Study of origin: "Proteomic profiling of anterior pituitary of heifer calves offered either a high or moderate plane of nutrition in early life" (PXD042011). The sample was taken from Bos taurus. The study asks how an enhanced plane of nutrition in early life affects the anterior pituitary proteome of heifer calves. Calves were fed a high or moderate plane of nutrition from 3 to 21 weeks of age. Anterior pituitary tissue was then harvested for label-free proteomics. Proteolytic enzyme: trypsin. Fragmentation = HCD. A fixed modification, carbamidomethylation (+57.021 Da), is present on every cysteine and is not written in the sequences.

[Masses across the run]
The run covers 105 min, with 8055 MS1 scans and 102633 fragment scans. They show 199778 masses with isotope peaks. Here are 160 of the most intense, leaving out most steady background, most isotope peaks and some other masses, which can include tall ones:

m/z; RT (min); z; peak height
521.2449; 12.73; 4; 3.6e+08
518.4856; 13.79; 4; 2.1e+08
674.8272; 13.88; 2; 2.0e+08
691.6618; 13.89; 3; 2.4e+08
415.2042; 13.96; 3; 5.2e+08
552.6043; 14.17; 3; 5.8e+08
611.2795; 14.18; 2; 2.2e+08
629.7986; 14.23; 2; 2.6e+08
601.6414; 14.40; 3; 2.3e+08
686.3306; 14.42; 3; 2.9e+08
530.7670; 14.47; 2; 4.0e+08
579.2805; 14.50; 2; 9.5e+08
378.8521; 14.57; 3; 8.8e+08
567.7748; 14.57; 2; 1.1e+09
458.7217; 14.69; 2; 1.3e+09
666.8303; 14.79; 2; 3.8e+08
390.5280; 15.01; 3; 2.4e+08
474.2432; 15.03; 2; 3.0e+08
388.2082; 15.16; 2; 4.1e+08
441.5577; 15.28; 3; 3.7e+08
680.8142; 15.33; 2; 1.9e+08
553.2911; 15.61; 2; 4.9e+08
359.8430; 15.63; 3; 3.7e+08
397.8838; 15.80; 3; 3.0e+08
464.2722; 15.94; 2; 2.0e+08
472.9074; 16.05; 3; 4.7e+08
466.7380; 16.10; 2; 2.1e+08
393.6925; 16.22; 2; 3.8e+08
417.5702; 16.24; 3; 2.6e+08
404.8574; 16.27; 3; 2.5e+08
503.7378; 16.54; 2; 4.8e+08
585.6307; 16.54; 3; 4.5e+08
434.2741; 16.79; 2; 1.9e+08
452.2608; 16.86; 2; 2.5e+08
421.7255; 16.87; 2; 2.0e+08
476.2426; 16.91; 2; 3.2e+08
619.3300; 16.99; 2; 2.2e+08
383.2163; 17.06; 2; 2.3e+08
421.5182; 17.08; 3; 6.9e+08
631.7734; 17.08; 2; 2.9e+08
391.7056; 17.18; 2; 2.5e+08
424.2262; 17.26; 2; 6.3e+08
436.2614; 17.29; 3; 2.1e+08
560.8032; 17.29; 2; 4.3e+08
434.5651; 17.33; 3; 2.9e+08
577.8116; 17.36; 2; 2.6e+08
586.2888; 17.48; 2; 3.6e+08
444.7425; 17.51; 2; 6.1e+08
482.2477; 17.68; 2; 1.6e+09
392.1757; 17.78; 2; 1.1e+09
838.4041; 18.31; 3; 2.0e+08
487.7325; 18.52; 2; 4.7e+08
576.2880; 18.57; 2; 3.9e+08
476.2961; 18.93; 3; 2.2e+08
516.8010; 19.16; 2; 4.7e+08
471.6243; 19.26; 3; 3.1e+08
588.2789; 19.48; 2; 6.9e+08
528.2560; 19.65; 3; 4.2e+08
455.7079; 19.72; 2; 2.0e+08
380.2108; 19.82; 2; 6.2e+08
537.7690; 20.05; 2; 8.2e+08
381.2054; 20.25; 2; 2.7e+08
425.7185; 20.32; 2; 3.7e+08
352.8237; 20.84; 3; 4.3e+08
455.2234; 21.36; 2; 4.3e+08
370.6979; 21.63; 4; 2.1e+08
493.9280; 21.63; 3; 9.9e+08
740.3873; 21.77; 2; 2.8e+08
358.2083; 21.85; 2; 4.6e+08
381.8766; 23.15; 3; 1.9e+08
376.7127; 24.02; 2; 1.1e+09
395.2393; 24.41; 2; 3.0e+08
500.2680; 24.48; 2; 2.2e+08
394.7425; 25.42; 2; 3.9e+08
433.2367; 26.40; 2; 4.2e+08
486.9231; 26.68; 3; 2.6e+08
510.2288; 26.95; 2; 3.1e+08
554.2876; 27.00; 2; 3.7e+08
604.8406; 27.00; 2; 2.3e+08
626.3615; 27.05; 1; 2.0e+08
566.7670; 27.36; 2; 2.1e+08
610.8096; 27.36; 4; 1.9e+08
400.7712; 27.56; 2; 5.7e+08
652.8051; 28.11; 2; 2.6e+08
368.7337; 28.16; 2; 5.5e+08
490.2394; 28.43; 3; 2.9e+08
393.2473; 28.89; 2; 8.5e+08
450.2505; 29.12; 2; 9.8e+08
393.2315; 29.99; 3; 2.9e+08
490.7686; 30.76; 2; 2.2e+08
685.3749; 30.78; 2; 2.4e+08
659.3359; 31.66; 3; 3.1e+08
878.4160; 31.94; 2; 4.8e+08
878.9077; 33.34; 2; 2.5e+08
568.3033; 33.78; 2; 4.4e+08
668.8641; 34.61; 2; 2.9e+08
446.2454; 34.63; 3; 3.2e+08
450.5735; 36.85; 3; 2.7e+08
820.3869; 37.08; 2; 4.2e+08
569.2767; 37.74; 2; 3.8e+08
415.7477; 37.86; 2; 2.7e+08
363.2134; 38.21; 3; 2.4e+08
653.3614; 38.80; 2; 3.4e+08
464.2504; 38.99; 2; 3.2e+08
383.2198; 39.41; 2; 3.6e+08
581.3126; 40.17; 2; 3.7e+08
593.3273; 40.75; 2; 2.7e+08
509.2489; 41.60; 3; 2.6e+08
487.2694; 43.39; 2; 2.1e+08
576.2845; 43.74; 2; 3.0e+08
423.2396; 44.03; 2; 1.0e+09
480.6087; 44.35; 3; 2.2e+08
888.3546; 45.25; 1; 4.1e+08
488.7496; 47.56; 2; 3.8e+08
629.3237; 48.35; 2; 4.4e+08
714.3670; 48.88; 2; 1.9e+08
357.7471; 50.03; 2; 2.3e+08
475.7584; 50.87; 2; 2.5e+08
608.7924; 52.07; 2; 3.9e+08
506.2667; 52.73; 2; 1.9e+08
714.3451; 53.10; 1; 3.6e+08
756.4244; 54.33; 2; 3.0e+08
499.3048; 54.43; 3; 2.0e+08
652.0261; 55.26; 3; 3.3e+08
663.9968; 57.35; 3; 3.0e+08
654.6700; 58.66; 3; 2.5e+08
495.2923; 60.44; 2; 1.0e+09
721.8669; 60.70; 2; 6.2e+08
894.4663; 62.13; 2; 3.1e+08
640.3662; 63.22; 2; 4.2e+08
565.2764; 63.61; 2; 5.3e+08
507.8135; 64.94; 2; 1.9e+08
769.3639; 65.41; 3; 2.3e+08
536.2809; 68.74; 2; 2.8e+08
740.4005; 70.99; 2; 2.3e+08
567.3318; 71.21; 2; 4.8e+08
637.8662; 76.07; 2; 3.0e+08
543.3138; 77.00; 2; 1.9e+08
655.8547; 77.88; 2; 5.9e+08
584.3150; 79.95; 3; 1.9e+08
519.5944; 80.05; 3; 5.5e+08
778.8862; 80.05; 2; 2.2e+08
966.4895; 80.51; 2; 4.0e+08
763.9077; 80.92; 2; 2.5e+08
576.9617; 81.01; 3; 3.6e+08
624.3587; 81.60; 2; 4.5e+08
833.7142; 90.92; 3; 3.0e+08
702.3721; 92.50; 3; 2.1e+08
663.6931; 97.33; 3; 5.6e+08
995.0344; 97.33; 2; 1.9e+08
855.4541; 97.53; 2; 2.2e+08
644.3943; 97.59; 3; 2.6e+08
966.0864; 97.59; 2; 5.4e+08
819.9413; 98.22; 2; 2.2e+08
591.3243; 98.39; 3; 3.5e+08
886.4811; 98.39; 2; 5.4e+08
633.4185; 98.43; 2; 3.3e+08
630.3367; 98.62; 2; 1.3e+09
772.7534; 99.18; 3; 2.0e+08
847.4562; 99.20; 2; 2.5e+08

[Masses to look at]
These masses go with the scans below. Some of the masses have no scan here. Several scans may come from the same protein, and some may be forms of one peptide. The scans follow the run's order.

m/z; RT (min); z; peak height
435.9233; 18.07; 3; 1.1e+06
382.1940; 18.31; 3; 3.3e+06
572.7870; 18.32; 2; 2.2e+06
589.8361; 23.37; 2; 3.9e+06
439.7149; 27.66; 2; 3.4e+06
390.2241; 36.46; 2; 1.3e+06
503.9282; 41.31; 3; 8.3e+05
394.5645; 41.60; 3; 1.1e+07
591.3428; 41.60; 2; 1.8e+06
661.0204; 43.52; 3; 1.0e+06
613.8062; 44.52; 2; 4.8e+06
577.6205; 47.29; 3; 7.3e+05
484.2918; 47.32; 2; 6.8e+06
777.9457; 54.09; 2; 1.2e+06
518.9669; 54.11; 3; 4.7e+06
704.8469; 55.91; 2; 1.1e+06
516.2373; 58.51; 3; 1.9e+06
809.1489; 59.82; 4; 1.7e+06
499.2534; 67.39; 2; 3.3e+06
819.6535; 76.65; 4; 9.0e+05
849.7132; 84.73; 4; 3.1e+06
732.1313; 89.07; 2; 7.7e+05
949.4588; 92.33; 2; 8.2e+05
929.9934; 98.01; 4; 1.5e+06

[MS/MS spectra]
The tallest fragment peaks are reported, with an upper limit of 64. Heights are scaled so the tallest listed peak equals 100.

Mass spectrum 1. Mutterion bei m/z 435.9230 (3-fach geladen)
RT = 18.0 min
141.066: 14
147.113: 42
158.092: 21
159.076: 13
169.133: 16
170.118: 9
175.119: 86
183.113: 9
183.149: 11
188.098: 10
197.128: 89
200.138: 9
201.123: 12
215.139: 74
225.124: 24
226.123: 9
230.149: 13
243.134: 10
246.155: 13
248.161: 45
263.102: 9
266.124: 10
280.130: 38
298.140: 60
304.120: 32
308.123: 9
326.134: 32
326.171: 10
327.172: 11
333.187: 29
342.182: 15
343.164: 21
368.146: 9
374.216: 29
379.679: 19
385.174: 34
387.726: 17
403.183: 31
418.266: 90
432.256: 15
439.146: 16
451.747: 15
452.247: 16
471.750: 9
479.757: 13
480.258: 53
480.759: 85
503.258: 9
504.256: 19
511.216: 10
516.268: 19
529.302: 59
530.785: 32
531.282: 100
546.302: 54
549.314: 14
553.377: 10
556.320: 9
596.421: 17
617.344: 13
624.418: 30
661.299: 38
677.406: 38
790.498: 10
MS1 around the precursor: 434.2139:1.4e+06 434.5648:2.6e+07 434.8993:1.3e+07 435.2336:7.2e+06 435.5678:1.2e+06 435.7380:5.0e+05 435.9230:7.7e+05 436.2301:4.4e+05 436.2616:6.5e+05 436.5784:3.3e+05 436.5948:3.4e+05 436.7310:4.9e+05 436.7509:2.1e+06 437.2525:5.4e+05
Assignments:
m/z 147.113: y(1)
m/z 266.124: b(2)
m/z 385.174: b(3)-H2O
m/z 403.183: b(3)
m/z 516.268: b(4)
m/z 677.406: y(5)
m/z 790.498: y(6)
Interpretation: HQHILFINRK
P(correct): 0.90
Source protein: Uterine milk protein (P46201)

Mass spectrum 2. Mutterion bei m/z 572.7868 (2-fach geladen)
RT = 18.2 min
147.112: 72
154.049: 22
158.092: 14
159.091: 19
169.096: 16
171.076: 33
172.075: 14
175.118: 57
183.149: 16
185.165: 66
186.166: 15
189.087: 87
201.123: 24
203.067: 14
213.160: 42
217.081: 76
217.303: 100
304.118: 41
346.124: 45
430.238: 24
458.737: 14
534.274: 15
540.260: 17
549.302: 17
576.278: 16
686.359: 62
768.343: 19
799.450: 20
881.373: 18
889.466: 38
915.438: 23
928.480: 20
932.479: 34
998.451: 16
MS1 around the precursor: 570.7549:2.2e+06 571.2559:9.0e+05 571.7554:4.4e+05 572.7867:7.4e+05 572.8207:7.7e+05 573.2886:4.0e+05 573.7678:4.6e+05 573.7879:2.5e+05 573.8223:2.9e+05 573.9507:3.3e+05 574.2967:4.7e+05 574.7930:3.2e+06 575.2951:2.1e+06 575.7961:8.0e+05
Assignments:
m/z 147.112: y(1)
m/z 189.087: a(2)
m/z 217.081: b(2)
m/z 346.124: b(3)
m/z 549.302: y(5)
m/z 686.359: y(6)
m/z 768.343: b(7)
m/z 799.450: y(7)
m/z 881.373: b(8)-H2O
m/z 928.480: y(8)
m/z 998.451: b(9)
Interpretation: SEELHATMVK
P(correct): 0.99
Source protein: Uterine milk protein (P46201)

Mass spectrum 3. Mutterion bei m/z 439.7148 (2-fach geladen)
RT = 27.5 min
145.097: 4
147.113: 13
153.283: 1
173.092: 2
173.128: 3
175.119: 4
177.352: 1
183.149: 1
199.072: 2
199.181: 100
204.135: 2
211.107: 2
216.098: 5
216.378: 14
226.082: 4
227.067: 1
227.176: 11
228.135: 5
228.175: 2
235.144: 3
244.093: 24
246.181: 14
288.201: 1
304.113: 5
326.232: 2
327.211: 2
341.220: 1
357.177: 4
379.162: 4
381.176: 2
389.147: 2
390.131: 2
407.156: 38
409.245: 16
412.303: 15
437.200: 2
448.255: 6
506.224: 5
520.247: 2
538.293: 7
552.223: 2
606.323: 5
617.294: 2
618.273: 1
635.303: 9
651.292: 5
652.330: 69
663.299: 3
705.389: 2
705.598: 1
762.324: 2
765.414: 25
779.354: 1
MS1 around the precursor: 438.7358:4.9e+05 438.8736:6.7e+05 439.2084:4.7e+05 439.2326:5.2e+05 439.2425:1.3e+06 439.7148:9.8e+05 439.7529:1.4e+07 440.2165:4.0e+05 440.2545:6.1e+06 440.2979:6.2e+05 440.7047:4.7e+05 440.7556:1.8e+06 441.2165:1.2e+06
Assignments:
m/z 175.119: y(1)
m/z 211.107: b(2)-NH3
m/z 228.135: b(2)
m/z 381.176: y(6)-H2O^2
m/z 437.200: y(3)
m/z 552.223: y(4)
m/z 651.292: y(5)
m/z 762.324: y(6)-NH3
m/z 779.354: y(6)
Interpretation: VQVDMMR
P(correct): 0.80
Source protein: Uterine milk protein (P46201), if the peptide is right
Likely co-fragmented peptide: LINEYVK [z=2] - y(1) 147.113, b(2) 227.176, y(2) 246.181, b(3) 341.220, y(3) 409.245, y(5) 652.330, y(6) 765.414

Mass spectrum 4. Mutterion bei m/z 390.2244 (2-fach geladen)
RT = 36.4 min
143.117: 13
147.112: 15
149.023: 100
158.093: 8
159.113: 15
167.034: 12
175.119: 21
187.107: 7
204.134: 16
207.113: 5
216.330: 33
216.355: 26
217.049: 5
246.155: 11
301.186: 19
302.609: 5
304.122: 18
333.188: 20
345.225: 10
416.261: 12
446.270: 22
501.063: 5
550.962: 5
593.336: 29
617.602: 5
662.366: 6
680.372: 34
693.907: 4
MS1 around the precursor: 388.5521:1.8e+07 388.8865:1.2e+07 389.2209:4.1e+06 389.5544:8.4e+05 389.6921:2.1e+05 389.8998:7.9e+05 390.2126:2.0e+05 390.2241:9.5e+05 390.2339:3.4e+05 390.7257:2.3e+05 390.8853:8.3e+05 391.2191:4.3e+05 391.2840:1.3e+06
Assignments:
m/z 158.093: y(1)-NH3
m/z 159.113: a(2)
m/z 175.119: y(1)
m/z 187.107: b(2)
m/z 333.188: y(3)
m/z 446.270: y(4)
m/z 593.336: y(5)
m/z 662.366: y(6)-H2O
m/z 680.372: y(6)
Interpretation: VSFLTGR
P(correct): 0.90
Source protein: Iduronate 2-sulfatase (IDS, A0AAA9SE69)

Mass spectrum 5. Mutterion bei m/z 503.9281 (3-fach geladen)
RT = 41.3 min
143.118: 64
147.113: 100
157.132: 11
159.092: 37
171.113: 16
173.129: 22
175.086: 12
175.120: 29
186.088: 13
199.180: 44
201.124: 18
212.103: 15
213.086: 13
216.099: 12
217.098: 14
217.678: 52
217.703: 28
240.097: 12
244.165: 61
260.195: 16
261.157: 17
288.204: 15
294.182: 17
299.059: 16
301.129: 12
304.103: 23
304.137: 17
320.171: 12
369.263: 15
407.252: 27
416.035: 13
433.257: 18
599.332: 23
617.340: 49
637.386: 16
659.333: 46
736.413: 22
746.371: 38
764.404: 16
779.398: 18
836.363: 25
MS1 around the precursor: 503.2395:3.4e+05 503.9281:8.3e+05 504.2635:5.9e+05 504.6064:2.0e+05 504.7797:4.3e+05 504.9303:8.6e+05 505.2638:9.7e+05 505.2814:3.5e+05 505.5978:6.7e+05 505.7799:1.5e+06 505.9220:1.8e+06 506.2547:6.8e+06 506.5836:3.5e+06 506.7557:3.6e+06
Assignments:
m/z 147.113: y(1)
m/z 244.165: y(2)
m/z 320.171: b(2)
m/z 433.257: b(3)
m/z 599.332: b(5)-H2O
m/z 617.340: b(5)
m/z 659.333: y(6)
m/z 736.413: a(6)
m/z 746.371: y(7)
m/z 764.404: b(6)
Interpretation: YRLPSFSGQETPK
P(correct): 0.99
Source protein: MAP7 domain containing 2 (MAP7D2, A0AAA9SFZ5)

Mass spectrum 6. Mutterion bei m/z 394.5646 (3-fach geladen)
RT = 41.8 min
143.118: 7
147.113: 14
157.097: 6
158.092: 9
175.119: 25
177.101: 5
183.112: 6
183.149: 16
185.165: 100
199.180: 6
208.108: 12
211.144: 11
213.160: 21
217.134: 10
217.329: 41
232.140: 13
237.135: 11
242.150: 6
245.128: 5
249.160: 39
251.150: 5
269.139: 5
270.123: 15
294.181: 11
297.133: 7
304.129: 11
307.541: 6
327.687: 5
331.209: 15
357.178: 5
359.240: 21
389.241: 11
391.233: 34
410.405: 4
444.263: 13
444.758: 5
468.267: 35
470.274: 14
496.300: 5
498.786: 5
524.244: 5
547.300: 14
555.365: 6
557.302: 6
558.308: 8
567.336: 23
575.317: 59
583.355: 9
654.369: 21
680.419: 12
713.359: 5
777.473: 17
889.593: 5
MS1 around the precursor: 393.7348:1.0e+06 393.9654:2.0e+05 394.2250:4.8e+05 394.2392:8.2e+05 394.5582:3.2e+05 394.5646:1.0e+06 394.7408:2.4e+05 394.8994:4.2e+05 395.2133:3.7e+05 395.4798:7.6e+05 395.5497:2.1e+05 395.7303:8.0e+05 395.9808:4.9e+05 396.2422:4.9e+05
Assignments:
m/z 158.092: y(1)-NH3
m/z 175.119: y(1)
m/z 232.140: y(2)
m/z 249.160: a(2)
m/z 331.209: y(3)
m/z 389.241: y(7)^2
m/z 444.758: y(8)-NH3^2
m/z 468.267: y(4)
m/z 567.336: y(5)
m/z 680.419: y(6)
m/z 777.473: y(7)
Interpretation: YLQPLVHVGR
P(correct): 0.99
Source protein: Uterine milk protein (P46201)

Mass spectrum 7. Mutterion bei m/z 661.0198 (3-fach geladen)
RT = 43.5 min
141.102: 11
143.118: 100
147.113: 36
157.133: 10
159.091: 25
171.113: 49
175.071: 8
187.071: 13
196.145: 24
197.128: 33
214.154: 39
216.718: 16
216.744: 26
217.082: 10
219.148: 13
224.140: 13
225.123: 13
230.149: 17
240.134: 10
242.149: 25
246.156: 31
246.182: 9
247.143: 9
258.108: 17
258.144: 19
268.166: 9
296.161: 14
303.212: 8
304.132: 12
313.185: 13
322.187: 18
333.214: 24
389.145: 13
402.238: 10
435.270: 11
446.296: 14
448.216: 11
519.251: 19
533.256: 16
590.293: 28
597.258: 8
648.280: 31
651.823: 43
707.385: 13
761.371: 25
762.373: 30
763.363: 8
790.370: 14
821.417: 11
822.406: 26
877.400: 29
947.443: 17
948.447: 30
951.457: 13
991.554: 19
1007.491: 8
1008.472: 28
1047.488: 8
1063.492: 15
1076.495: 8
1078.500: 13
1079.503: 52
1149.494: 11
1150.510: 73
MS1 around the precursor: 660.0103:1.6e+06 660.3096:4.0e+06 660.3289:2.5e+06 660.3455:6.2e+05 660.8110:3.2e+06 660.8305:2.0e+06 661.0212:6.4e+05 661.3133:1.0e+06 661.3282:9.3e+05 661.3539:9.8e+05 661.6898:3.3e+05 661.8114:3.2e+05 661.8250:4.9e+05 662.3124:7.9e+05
Assignments:
m/z 141.102: a(2)
m/z 240.134: b(3)
m/z 246.156: y(2)
m/z 448.216: y(4)
m/z 519.251: y(5)
m/z 590.293: y(6)
m/z 790.370: y(8)
m/z 877.400: y(9)
m/z 991.554: b(11)
m/z 1047.488: y(11)
Interpretation: APAIRPGGTLGLSEAAASDAR
P(correct): 0.90
Source protein: Tankyrase 1 binding protein 1 (TNKS1BP1, A0A3Q1N4H7)
Likely co-fragmented peptide: QLAGEDMEISVK [z=2] - y(1) 147.113, b(2) 242.149, y(2) 246.182, b(3) 313.185, y(3) 333.214, y(4) 446.296, y(10) 1078.500

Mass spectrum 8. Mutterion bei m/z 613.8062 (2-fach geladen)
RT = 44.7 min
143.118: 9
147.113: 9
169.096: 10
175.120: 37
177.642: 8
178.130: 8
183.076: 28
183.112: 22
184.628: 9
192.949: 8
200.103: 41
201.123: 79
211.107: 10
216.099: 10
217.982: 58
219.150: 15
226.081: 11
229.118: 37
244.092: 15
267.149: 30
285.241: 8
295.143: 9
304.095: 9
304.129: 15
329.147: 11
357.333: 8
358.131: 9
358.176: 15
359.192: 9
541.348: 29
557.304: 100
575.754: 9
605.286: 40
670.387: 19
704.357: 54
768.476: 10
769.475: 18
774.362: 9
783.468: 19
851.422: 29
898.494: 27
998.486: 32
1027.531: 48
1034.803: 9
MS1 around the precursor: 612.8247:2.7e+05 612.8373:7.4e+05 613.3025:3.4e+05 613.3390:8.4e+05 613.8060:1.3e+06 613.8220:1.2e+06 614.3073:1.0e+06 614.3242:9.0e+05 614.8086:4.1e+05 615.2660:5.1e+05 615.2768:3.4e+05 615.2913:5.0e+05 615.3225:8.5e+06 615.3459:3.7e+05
Assignments:
m/z 147.113: y(1)
m/z 201.123: a(2)
m/z 211.107: b(2)-H2O
m/z 229.118: b(2)
m/z 358.131: NDQ internal
m/z 358.176: b(3)-H2O
m/z 359.192: y(3)-NH3
m/z 605.286: y(5)
m/z 704.357: y(6)
m/z 851.422: y(7)
m/z 998.486: y(8)
Interpretation: EVFFVNDQTK
P(correct): 0.99
Source protein: Uterine milk protein (P46201)
Likely co-fragmented peptide: AQEDLIPAVDR [z=2] - y(1) 175.120, b(2) 200.103, y(5) 557.304, y(6) 670.387, y(7) 783.468, y(8) 898.494

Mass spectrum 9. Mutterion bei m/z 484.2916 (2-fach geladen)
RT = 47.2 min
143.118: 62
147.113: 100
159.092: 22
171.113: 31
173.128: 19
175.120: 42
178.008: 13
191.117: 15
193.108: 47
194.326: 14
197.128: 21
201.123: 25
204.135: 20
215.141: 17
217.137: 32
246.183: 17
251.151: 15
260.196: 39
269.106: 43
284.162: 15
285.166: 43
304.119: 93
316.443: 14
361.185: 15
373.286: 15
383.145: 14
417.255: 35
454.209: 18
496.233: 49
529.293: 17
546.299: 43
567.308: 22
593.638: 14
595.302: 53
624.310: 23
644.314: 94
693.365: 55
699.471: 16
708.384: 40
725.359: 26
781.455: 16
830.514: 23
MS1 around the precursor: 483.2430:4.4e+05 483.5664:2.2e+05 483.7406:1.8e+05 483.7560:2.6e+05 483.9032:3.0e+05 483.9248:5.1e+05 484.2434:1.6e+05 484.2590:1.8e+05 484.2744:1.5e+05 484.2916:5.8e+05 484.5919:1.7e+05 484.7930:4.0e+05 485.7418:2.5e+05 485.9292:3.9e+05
Assignments:
m/z 147.113: y(1)
m/z 260.196: y(2)
m/z 269.106: b(2)
m/z 383.145: b(3)
m/z 496.233: b(4)
m/z 567.308: a(5)
m/z 595.302: b(5)
m/z 699.471: y(6)
m/z 708.384: b(6)
m/z 830.514: y(7)
Interpretation: HMNLVLLK
P(correct): 0.99
Source protein: Uterine milk protein (P46201)

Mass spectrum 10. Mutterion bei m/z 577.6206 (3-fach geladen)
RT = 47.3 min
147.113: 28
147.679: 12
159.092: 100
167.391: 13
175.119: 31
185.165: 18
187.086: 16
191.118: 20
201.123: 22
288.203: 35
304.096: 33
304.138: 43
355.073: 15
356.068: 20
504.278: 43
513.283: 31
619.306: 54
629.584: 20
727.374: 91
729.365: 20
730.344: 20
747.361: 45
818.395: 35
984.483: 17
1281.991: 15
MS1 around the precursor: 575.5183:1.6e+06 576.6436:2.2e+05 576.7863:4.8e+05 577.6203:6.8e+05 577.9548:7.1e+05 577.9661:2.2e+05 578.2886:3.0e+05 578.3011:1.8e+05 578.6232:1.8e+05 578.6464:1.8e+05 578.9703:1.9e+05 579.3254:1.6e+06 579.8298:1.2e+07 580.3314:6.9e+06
Assignments:
m/z 159.092: imm. W
m/z 175.119: y(1)
m/z 288.203: y(2)
m/z 504.278: y(4)
m/z 513.283: b(4)
m/z 619.306: y(5)
m/z 727.374: b(6)
m/z 730.344: y(6)-NH3
m/z 747.361: y(6)
m/z 818.395: y(7)
m/z 984.483: b(8)
Interpretation: RLDQVDWAQDSELR
P(correct): 0.99
Source protein: Tankyrase 1 binding protein 1 (TNKS1BP1, A0A3Q1N4H7)

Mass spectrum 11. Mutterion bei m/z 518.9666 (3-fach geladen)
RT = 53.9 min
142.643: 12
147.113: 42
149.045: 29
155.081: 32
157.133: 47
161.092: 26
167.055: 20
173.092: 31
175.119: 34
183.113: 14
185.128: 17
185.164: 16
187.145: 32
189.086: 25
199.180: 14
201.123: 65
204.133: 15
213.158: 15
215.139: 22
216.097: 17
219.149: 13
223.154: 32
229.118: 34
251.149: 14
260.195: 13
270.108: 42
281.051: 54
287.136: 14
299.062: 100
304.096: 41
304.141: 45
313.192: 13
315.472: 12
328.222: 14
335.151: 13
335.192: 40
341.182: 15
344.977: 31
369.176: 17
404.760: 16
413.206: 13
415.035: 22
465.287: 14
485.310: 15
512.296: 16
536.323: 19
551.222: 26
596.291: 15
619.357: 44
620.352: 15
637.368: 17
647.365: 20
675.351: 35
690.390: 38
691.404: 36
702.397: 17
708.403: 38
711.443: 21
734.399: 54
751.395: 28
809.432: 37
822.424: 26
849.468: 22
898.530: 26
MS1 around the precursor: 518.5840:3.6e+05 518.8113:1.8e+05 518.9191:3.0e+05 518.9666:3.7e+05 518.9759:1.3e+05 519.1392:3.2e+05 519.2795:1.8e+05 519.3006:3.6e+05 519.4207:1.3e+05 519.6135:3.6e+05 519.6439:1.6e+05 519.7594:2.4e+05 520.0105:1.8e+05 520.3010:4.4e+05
Assignments:
m/z 147.113: y(1)
m/z 223.154: a(2)
m/z 251.149: b(2)
m/z 287.136: SQA internal
m/z 328.222: ILT internal
m/z 335.192: y(3)
m/z 465.287: b(4)
m/z 536.323: b(5)
m/z 619.357: b(6)-H2O
m/z 637.368: b(6)
m/z 647.365: y(6)
m/z 690.390: b(7)-H2O
m/z 708.403: b(7)
m/z 734.399: y(7)
Interpretation: HILTATAISQAITSK
P(correct): 0.99
Source protein: Uterine milk protein (P46201)

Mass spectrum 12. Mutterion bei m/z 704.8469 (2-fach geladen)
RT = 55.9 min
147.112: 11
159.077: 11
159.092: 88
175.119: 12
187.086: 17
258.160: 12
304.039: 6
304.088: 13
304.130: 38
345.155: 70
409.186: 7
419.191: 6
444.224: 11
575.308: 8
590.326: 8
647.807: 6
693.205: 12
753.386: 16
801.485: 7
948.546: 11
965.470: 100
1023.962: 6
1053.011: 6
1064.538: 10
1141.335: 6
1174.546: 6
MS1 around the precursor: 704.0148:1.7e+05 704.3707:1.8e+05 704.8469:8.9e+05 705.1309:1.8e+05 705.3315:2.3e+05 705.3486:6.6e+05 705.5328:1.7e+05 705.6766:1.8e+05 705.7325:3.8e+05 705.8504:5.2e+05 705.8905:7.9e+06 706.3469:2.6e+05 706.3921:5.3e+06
Assignments:
m/z 159.077: b(2)
m/z 159.092: imm. W
m/z 175.119: y(1)
m/z 345.155: b(3)
m/z 444.224: b(4)
m/z 590.326: y(6)
m/z 753.386: y(7)
m/z 965.470: y(9)
m/z 1064.538: y(10)
Interpretation: SAWVPDYSGGLTR
P(correct): 0.99
Source protein: Tankyrase 1 binding protein 1 (TNKS1BP1, A0A3Q1N4H7)

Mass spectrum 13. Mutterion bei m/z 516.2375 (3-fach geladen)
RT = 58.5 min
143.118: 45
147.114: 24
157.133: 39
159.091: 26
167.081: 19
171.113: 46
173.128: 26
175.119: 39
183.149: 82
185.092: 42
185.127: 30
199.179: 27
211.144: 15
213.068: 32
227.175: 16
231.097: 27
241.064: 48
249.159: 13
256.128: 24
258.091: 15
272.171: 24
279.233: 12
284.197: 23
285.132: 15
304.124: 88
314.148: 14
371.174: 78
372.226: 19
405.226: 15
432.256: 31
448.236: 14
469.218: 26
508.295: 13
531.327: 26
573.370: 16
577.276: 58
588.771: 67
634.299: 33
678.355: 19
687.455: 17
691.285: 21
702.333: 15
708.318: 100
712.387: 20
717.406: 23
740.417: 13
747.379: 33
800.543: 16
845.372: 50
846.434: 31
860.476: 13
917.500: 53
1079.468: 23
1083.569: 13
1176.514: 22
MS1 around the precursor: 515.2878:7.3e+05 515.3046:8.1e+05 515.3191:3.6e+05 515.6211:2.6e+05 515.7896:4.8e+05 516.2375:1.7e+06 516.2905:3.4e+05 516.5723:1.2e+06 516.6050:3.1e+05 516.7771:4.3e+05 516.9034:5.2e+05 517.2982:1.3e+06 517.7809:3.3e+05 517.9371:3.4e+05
Assignments:
m/z 175.119: y(1)
m/z 258.091: b(2)
m/z 371.174: b(3)
m/z 448.236: y(3)
m/z 469.218: PSFH internal
m/z 577.276: y(4)
m/z 588.771: y(9)^2
m/z 691.285: y(5)-NH3
m/z 702.333: b(6)
m/z 708.318: y(5)
m/z 845.372: y(6)
m/z 1079.468: y(8)
m/z 1176.514: y(9)
Interpretation: CPIPSFHMELCR
P(correct): 0.99
Source protein: Iduronate 2-sulfatase (IDS, A0AAA9SE69)
Likely co-fragmented peptide: IGLINDMVR [z=2] - b(2) 171.113, b(3) 284.197, y(3) 405.226, y(5) 634.299, y(6) 747.379

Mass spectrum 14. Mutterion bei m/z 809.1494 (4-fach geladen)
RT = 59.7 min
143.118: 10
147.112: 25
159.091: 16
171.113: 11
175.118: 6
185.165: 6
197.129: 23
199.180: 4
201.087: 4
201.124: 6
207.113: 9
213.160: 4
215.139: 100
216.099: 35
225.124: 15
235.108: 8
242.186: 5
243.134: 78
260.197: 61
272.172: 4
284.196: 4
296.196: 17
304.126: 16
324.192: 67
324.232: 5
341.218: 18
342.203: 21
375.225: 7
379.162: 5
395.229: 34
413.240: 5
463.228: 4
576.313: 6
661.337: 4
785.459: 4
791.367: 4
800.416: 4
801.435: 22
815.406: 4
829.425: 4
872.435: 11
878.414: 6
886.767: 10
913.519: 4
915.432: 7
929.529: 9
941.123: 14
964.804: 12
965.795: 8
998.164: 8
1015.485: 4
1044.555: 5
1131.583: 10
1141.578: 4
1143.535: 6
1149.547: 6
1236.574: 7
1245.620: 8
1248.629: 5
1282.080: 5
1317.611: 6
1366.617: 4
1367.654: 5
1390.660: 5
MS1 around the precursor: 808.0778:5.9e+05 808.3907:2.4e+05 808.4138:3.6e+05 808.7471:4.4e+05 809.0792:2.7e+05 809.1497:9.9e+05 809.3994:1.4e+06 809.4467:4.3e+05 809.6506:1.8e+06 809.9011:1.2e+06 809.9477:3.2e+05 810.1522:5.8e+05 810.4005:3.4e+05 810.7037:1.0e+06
Assignments:
m/z 143.118: VA-CO internal
m/z 147.112: y(1)
m/z 159.091: imm. W
m/z 171.113: VA internal
m/z 185.165: LV-CO internal
m/z 201.124: SL internal
m/z 207.113: AY-CO internal
m/z 213.160: LV internal
m/z 215.139: a(2)
m/z 216.099: SQ internal
m/z 225.124: b(2)-H2O
m/z 235.108: AY internal
m/z 242.186: y(2)-H2O
m/z 243.134: b(2)
m/z 260.197: y(2)
m/z 284.196: LVA internal
m/z 324.192: b(3)-H2O
m/z 342.203: b(3)
m/z 375.225: y(3)
m/z 379.162: YSQ internal
m/z 395.229: b(4)-H2O
m/z 413.240: b(4)
m/z 576.313: b(5)
m/z 801.435: y(7)
m/z 872.435: y(15)^2
m/z 886.767: y(23)^3
m/z 929.529: y(8)
m/z 941.123: y(24)^3
m/z 964.804: y(25)^3
m/z 1044.555: y(9)
m/z 1131.583: y(10)
m/z 1245.620: y(11)
Interpretation: ELVAYSQYPRPADSPQWNSDKPSLEDIK
P(correct): 0.90
Source protein: Iduronate 2-sulfatase (IDS, A0AAA9SE69)

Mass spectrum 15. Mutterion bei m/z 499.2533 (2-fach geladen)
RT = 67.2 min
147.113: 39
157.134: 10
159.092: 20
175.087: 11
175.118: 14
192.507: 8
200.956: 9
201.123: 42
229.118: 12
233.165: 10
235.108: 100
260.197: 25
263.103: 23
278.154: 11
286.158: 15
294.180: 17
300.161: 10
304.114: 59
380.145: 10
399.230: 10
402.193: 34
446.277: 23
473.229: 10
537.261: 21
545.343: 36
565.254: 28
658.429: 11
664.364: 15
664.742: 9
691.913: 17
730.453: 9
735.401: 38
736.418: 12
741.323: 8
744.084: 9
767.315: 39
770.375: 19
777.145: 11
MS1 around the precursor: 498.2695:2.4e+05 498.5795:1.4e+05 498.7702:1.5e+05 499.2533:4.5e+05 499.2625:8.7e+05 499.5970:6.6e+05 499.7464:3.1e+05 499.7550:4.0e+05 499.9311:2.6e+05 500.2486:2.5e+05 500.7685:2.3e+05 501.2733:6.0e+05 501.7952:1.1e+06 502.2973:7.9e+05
Assignments:
m/z 147.113: y(1)
m/z 235.108: a(2)
m/z 263.103: b(2)
m/z 294.180: y(2)
m/z 664.364: y(5)
m/z 735.401: y(6)
Interpretation: DFAQELFK
P(correct): 0.90
Source protein: Uterine milk protein (P46201)

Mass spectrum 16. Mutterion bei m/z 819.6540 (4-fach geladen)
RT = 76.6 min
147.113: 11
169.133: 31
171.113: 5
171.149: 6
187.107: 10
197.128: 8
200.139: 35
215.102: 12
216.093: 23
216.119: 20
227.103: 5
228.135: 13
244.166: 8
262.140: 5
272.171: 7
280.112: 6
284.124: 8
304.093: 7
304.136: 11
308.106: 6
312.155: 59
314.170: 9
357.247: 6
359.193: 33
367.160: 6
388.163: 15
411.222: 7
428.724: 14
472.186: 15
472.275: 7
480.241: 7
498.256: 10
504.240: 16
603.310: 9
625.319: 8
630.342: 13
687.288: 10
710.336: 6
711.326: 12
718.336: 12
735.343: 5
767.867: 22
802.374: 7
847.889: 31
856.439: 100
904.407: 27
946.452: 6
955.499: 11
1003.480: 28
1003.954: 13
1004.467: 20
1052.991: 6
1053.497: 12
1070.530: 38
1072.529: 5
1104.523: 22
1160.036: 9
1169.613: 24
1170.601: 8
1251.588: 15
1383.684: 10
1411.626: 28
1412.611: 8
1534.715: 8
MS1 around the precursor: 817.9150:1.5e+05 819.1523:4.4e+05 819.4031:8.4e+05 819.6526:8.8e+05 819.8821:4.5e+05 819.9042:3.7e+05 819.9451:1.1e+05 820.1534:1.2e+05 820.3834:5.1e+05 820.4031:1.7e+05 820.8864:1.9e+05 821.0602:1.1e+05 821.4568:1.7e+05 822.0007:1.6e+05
Assignments:
m/z 147.113: y(1)
m/z 169.133: PV-CO internal
m/z 187.107: VD-CO internal
m/z 197.128: PV internal
m/z 200.139: NL-CO internal
m/z 215.102: VD internal
m/z 227.103: PE internal
m/z 228.135: NL internal
m/z 262.140: y(2)
m/z 284.124: PEG internal
m/z 312.155: PVD internal
m/z 314.170: VDV internal
m/z 359.193: y(3)
m/z 411.222: PVDV internal
m/z 428.724: y(8)^2
m/z 472.186: CPVD internal
m/z 472.275: y(4)
m/z 498.256: PEGTL internal
m/z 625.319: PVDVVD internal
m/z 630.342: y(6)
m/z 687.288: b(6)
m/z 711.326: b(13)^2
m/z 767.867: b(14)^2
m/z 847.889: b(15)^2
m/z 856.439: y(8)
m/z 955.499: y(9)
m/z 1003.480: b(18)^2
m/z 1052.991: b(19)^2
m/z 1053.497: y(10)-NH3
m/z 1070.530: y(10)
m/z 1160.036: b(21)^2
m/z 1169.613: y(11)
m/z 1383.684: y(13)
m/z 1534.715: b(14)
Interpretation: TCRGPDGELHANLLCPVDVVDVPEGTLPDK via the M+2 peak
P(correct): 0.99
Source protein: Iduronate 2-sulfatase (IDS, A0AAA9SE69)

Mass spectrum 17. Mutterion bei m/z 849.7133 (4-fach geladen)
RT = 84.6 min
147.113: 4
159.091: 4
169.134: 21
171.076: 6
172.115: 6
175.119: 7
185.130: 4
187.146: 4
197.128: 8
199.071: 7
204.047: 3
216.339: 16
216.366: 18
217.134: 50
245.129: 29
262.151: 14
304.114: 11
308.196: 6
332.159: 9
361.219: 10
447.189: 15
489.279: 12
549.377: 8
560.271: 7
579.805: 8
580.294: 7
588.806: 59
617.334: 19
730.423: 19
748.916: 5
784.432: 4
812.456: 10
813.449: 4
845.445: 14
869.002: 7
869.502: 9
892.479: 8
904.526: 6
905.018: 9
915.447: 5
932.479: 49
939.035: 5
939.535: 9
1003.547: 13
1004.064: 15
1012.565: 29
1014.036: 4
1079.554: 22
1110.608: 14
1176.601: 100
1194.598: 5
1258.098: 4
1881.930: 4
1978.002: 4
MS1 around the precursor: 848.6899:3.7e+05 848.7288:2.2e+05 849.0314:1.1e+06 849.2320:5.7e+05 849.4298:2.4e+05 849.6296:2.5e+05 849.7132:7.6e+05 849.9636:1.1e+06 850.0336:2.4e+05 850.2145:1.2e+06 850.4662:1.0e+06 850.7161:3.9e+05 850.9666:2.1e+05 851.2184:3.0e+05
Assignments:
m/z 169.134: PV-CO internal
m/z 175.119: y(1)
m/z 185.130: LA internal
m/z 197.128: PV internal
m/z 245.129: y(2)-NH3
m/z 262.151: y(2)
m/z 308.196: LPP internal
m/z 332.159: PFS internal
m/z 361.219: y(3)
m/z 447.189: PFSD internal
m/z 489.279: y(4)
m/z 549.377: b(5)
m/z 560.271: PFSDL internal
m/z 579.805: y(10)-H2O^2
m/z 580.294: y(10)-NH3^2
m/z 588.806: y(10)^2
m/z 617.334: y(5)
m/z 730.423: y(6)
m/z 812.456: b(15)^2
m/z 845.445: y(7)
m/z 869.002: b(16)^2
m/z 869.502: b(16)^2 iso1
m/z 904.526: b(17)^2
m/z 915.447: y(8)-NH3
m/z 932.479: y(8)
m/z 939.035: b(18)-H2O^2
m/z 939.535: b(18)-NH3^2
m/z 1003.547: b(19)-H2O^2
m/z 1004.064: b(19)-NH3^2
m/z 1012.565: b(19)^2
m/z 1079.554: y(9)
m/z 1110.608: b(21)^2
m/z 1176.601: y(10)
Interpretation: KLPPLPSLTSQPHQVLASEPVPFSDLQQVSR
P(correct): 0.99
Source protein: Ragulator complex protein LAMTOR1 (LAMTOR1, Q3T0D8)

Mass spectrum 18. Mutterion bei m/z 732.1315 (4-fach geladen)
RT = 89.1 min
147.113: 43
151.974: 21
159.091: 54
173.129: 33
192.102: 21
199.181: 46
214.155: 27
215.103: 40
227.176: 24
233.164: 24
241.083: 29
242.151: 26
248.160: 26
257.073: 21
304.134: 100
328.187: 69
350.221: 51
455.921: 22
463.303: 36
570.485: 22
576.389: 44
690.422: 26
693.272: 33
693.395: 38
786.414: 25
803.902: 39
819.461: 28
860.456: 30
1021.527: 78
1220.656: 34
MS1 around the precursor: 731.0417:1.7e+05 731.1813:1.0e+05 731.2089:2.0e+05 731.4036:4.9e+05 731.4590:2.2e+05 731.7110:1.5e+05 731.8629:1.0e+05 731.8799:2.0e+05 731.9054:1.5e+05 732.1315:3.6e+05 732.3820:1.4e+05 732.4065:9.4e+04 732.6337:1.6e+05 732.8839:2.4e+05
Assignments:
m/z 147.113: y(1)
m/z 248.160: y(2)
m/z 350.221: b(3)
m/z 463.303: b(4)
m/z 576.389: b(5)
m/z 690.422: b(6)
m/z 803.902: y(13)^2
m/z 819.461: b(7)
m/z 860.456: y(14)^2
Interpretation: LHVLLNEEEQLFLQGLRQEEEETK via the M+1 peak
P(correct): 0.90
Source protein: Tripartite motif containing 4 (TRIM4, A0A3Q1LVT3)

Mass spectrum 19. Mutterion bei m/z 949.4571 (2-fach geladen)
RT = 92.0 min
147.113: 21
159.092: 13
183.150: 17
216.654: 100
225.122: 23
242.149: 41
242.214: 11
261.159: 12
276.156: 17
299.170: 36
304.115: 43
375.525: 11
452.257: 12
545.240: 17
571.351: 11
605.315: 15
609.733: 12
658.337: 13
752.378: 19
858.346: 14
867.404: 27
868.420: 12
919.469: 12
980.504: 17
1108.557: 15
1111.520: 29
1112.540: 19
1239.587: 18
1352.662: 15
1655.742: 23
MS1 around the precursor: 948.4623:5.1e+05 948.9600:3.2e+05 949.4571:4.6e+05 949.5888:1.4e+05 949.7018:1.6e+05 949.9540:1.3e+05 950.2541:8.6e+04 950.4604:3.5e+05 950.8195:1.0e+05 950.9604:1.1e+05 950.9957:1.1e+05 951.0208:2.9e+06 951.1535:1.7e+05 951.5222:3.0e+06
Assignments:
m/z 147.113: y(1)
m/z 225.122: b(2)-NH3
m/z 242.149: b(2)
m/z 276.156: y(2)
m/z 299.170: b(3)
m/z 545.240: b(5)
m/z 605.315: y(5)
m/z 752.378: y(6)
m/z 867.404: y(7)
m/z 980.504: y(8)
m/z 1111.520: y(9)
m/z 1239.587: y(10)
m/z 1352.662: y(11)
m/z 1655.742: y(14)
Interpretation: LQGMDIQMIDFTDIEK via the M+1 peak
P(correct): 0.99
Source protein: Uterine milk protein (P46201)

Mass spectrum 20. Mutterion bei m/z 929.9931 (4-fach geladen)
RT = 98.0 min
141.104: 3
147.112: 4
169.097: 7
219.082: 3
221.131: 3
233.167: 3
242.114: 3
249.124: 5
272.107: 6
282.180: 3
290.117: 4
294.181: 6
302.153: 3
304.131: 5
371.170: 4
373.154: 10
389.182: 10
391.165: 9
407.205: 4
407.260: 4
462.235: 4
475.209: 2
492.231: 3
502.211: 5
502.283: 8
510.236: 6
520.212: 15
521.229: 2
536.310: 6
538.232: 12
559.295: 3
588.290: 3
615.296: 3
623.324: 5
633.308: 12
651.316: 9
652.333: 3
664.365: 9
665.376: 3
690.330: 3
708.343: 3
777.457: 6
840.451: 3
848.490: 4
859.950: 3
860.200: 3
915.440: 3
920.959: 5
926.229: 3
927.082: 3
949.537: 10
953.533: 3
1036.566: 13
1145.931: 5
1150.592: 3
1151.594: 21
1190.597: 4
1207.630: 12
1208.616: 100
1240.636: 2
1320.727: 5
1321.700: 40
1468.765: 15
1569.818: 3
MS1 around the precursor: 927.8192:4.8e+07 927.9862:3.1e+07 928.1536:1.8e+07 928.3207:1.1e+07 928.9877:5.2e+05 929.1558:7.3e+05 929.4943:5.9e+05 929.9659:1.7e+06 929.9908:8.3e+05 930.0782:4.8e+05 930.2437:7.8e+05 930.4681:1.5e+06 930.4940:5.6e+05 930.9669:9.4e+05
Assignments:
m/z 141.104: a(2)
m/z 147.112: y(1)
m/z 169.097: b(2)
m/z 282.180: b(3)
m/z 840.451: y(7)
m/z 953.533: y(8)
m/z 1145.931: y(31)^3
m/z 1240.636: y(11)
m/z 1321.700: y(12)-H2O
Interpretation: APLPNLEALHQAEIELSEHALTVDTAIHTDNLLK
P(correct): 0.60
Source protein: Uterine milk protein (P46201), if the peptide is right

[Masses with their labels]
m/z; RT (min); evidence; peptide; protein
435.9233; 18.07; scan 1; HQHILFINRK; Uterine milk protein (P46201)
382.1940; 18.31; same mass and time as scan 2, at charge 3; SEELHATMVK; Uterine milk protein (P46201)
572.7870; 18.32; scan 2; SEELHATMVK; Uterine milk protein (P46201)
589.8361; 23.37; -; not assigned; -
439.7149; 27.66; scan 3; VQVDMMR (uncertain); Uterine milk protein (P46201), if the peptide is right
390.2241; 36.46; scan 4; VSFLTGR; IDS
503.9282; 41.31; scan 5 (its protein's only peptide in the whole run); YRLPSFSGQETPK; MAP7D2 (rests on one peptide)
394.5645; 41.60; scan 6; YLQPLVHVGR; Uterine milk protein (P46201)
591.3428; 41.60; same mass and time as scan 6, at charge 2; YLQPLVHVGR; Uterine milk protein (P46201)
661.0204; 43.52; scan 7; APAIRPGGTLGLSEAAASDAR; TNKS1BP1
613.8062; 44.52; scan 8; EVFFVNDQTK; Uterine milk protein (P46201)
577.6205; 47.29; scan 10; RLDQVDWAQDSELR; TNKS1BP1
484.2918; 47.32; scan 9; HMNLVLLK; Uterine milk protein (P46201)
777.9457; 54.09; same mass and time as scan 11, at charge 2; HILTATAISQAITSK; Uterine milk protein (P46201)
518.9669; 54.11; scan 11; HILTATAISQAITSK; Uterine milk protein (P46201)
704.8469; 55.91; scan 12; SAWVPDYSGGLTR; TNKS1BP1
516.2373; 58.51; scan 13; CPIPSFHMELCR; IDS
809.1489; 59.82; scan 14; ELVAYSQYPRPADSPQWNSDKPSLEDIK; IDS
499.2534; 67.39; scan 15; DFAQELFK; Uterine milk protein (P46201)
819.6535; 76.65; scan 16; TCRGPDGELHANLLCPVDVVDVPEGTLPDK via the M+2 peak; IDS
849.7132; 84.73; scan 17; KLPPLPSLTSQPHQVLASEPVPFSDLQQVSR; LAMTOR1
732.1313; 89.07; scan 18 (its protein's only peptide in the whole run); LHVLLNEEEQLFLQGLRQEEEETK via the M+1 peak; TRIM4 (rests on one peptide)
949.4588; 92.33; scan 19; LQGMDIQMIDFTDIEK via the M+1 peak; Uterine milk protein (P46201)
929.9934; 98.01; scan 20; APLPNLEALHQAEIELSEHALTVDTAIHTDNLLK (uncertain); Uterine milk protein (P46201), if the peptide is right

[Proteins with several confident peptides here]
- Scans 1, 2, 6, 8, 9, 11, 15 and 19: 8 peptides of Uterine milk protein (P46201). These scans cover residues 34-41, 56-63, 116-125, 135-144, 158-173, 227-236, 253-262 and 330-344 of its 459 residues. Scans 3 and 20 may belong here too.
- Scans 4, 13, 14 and 16: 4 peptides of Iduronate 2-sulfatase (IDS, A0AAA9SE69). These scans cover residues 86-92, 167-196, 419-430 and 456-483 of its 547 residues.
- Scans 7, 10 and 12: 3 peptides of Tankyrase 1 binding protein 1 (TNKS1BP1, A0A3Q1N4H7). These scans cover residues 1061-1073, 1398-1411 and 1634-1654 of its 1774 residues.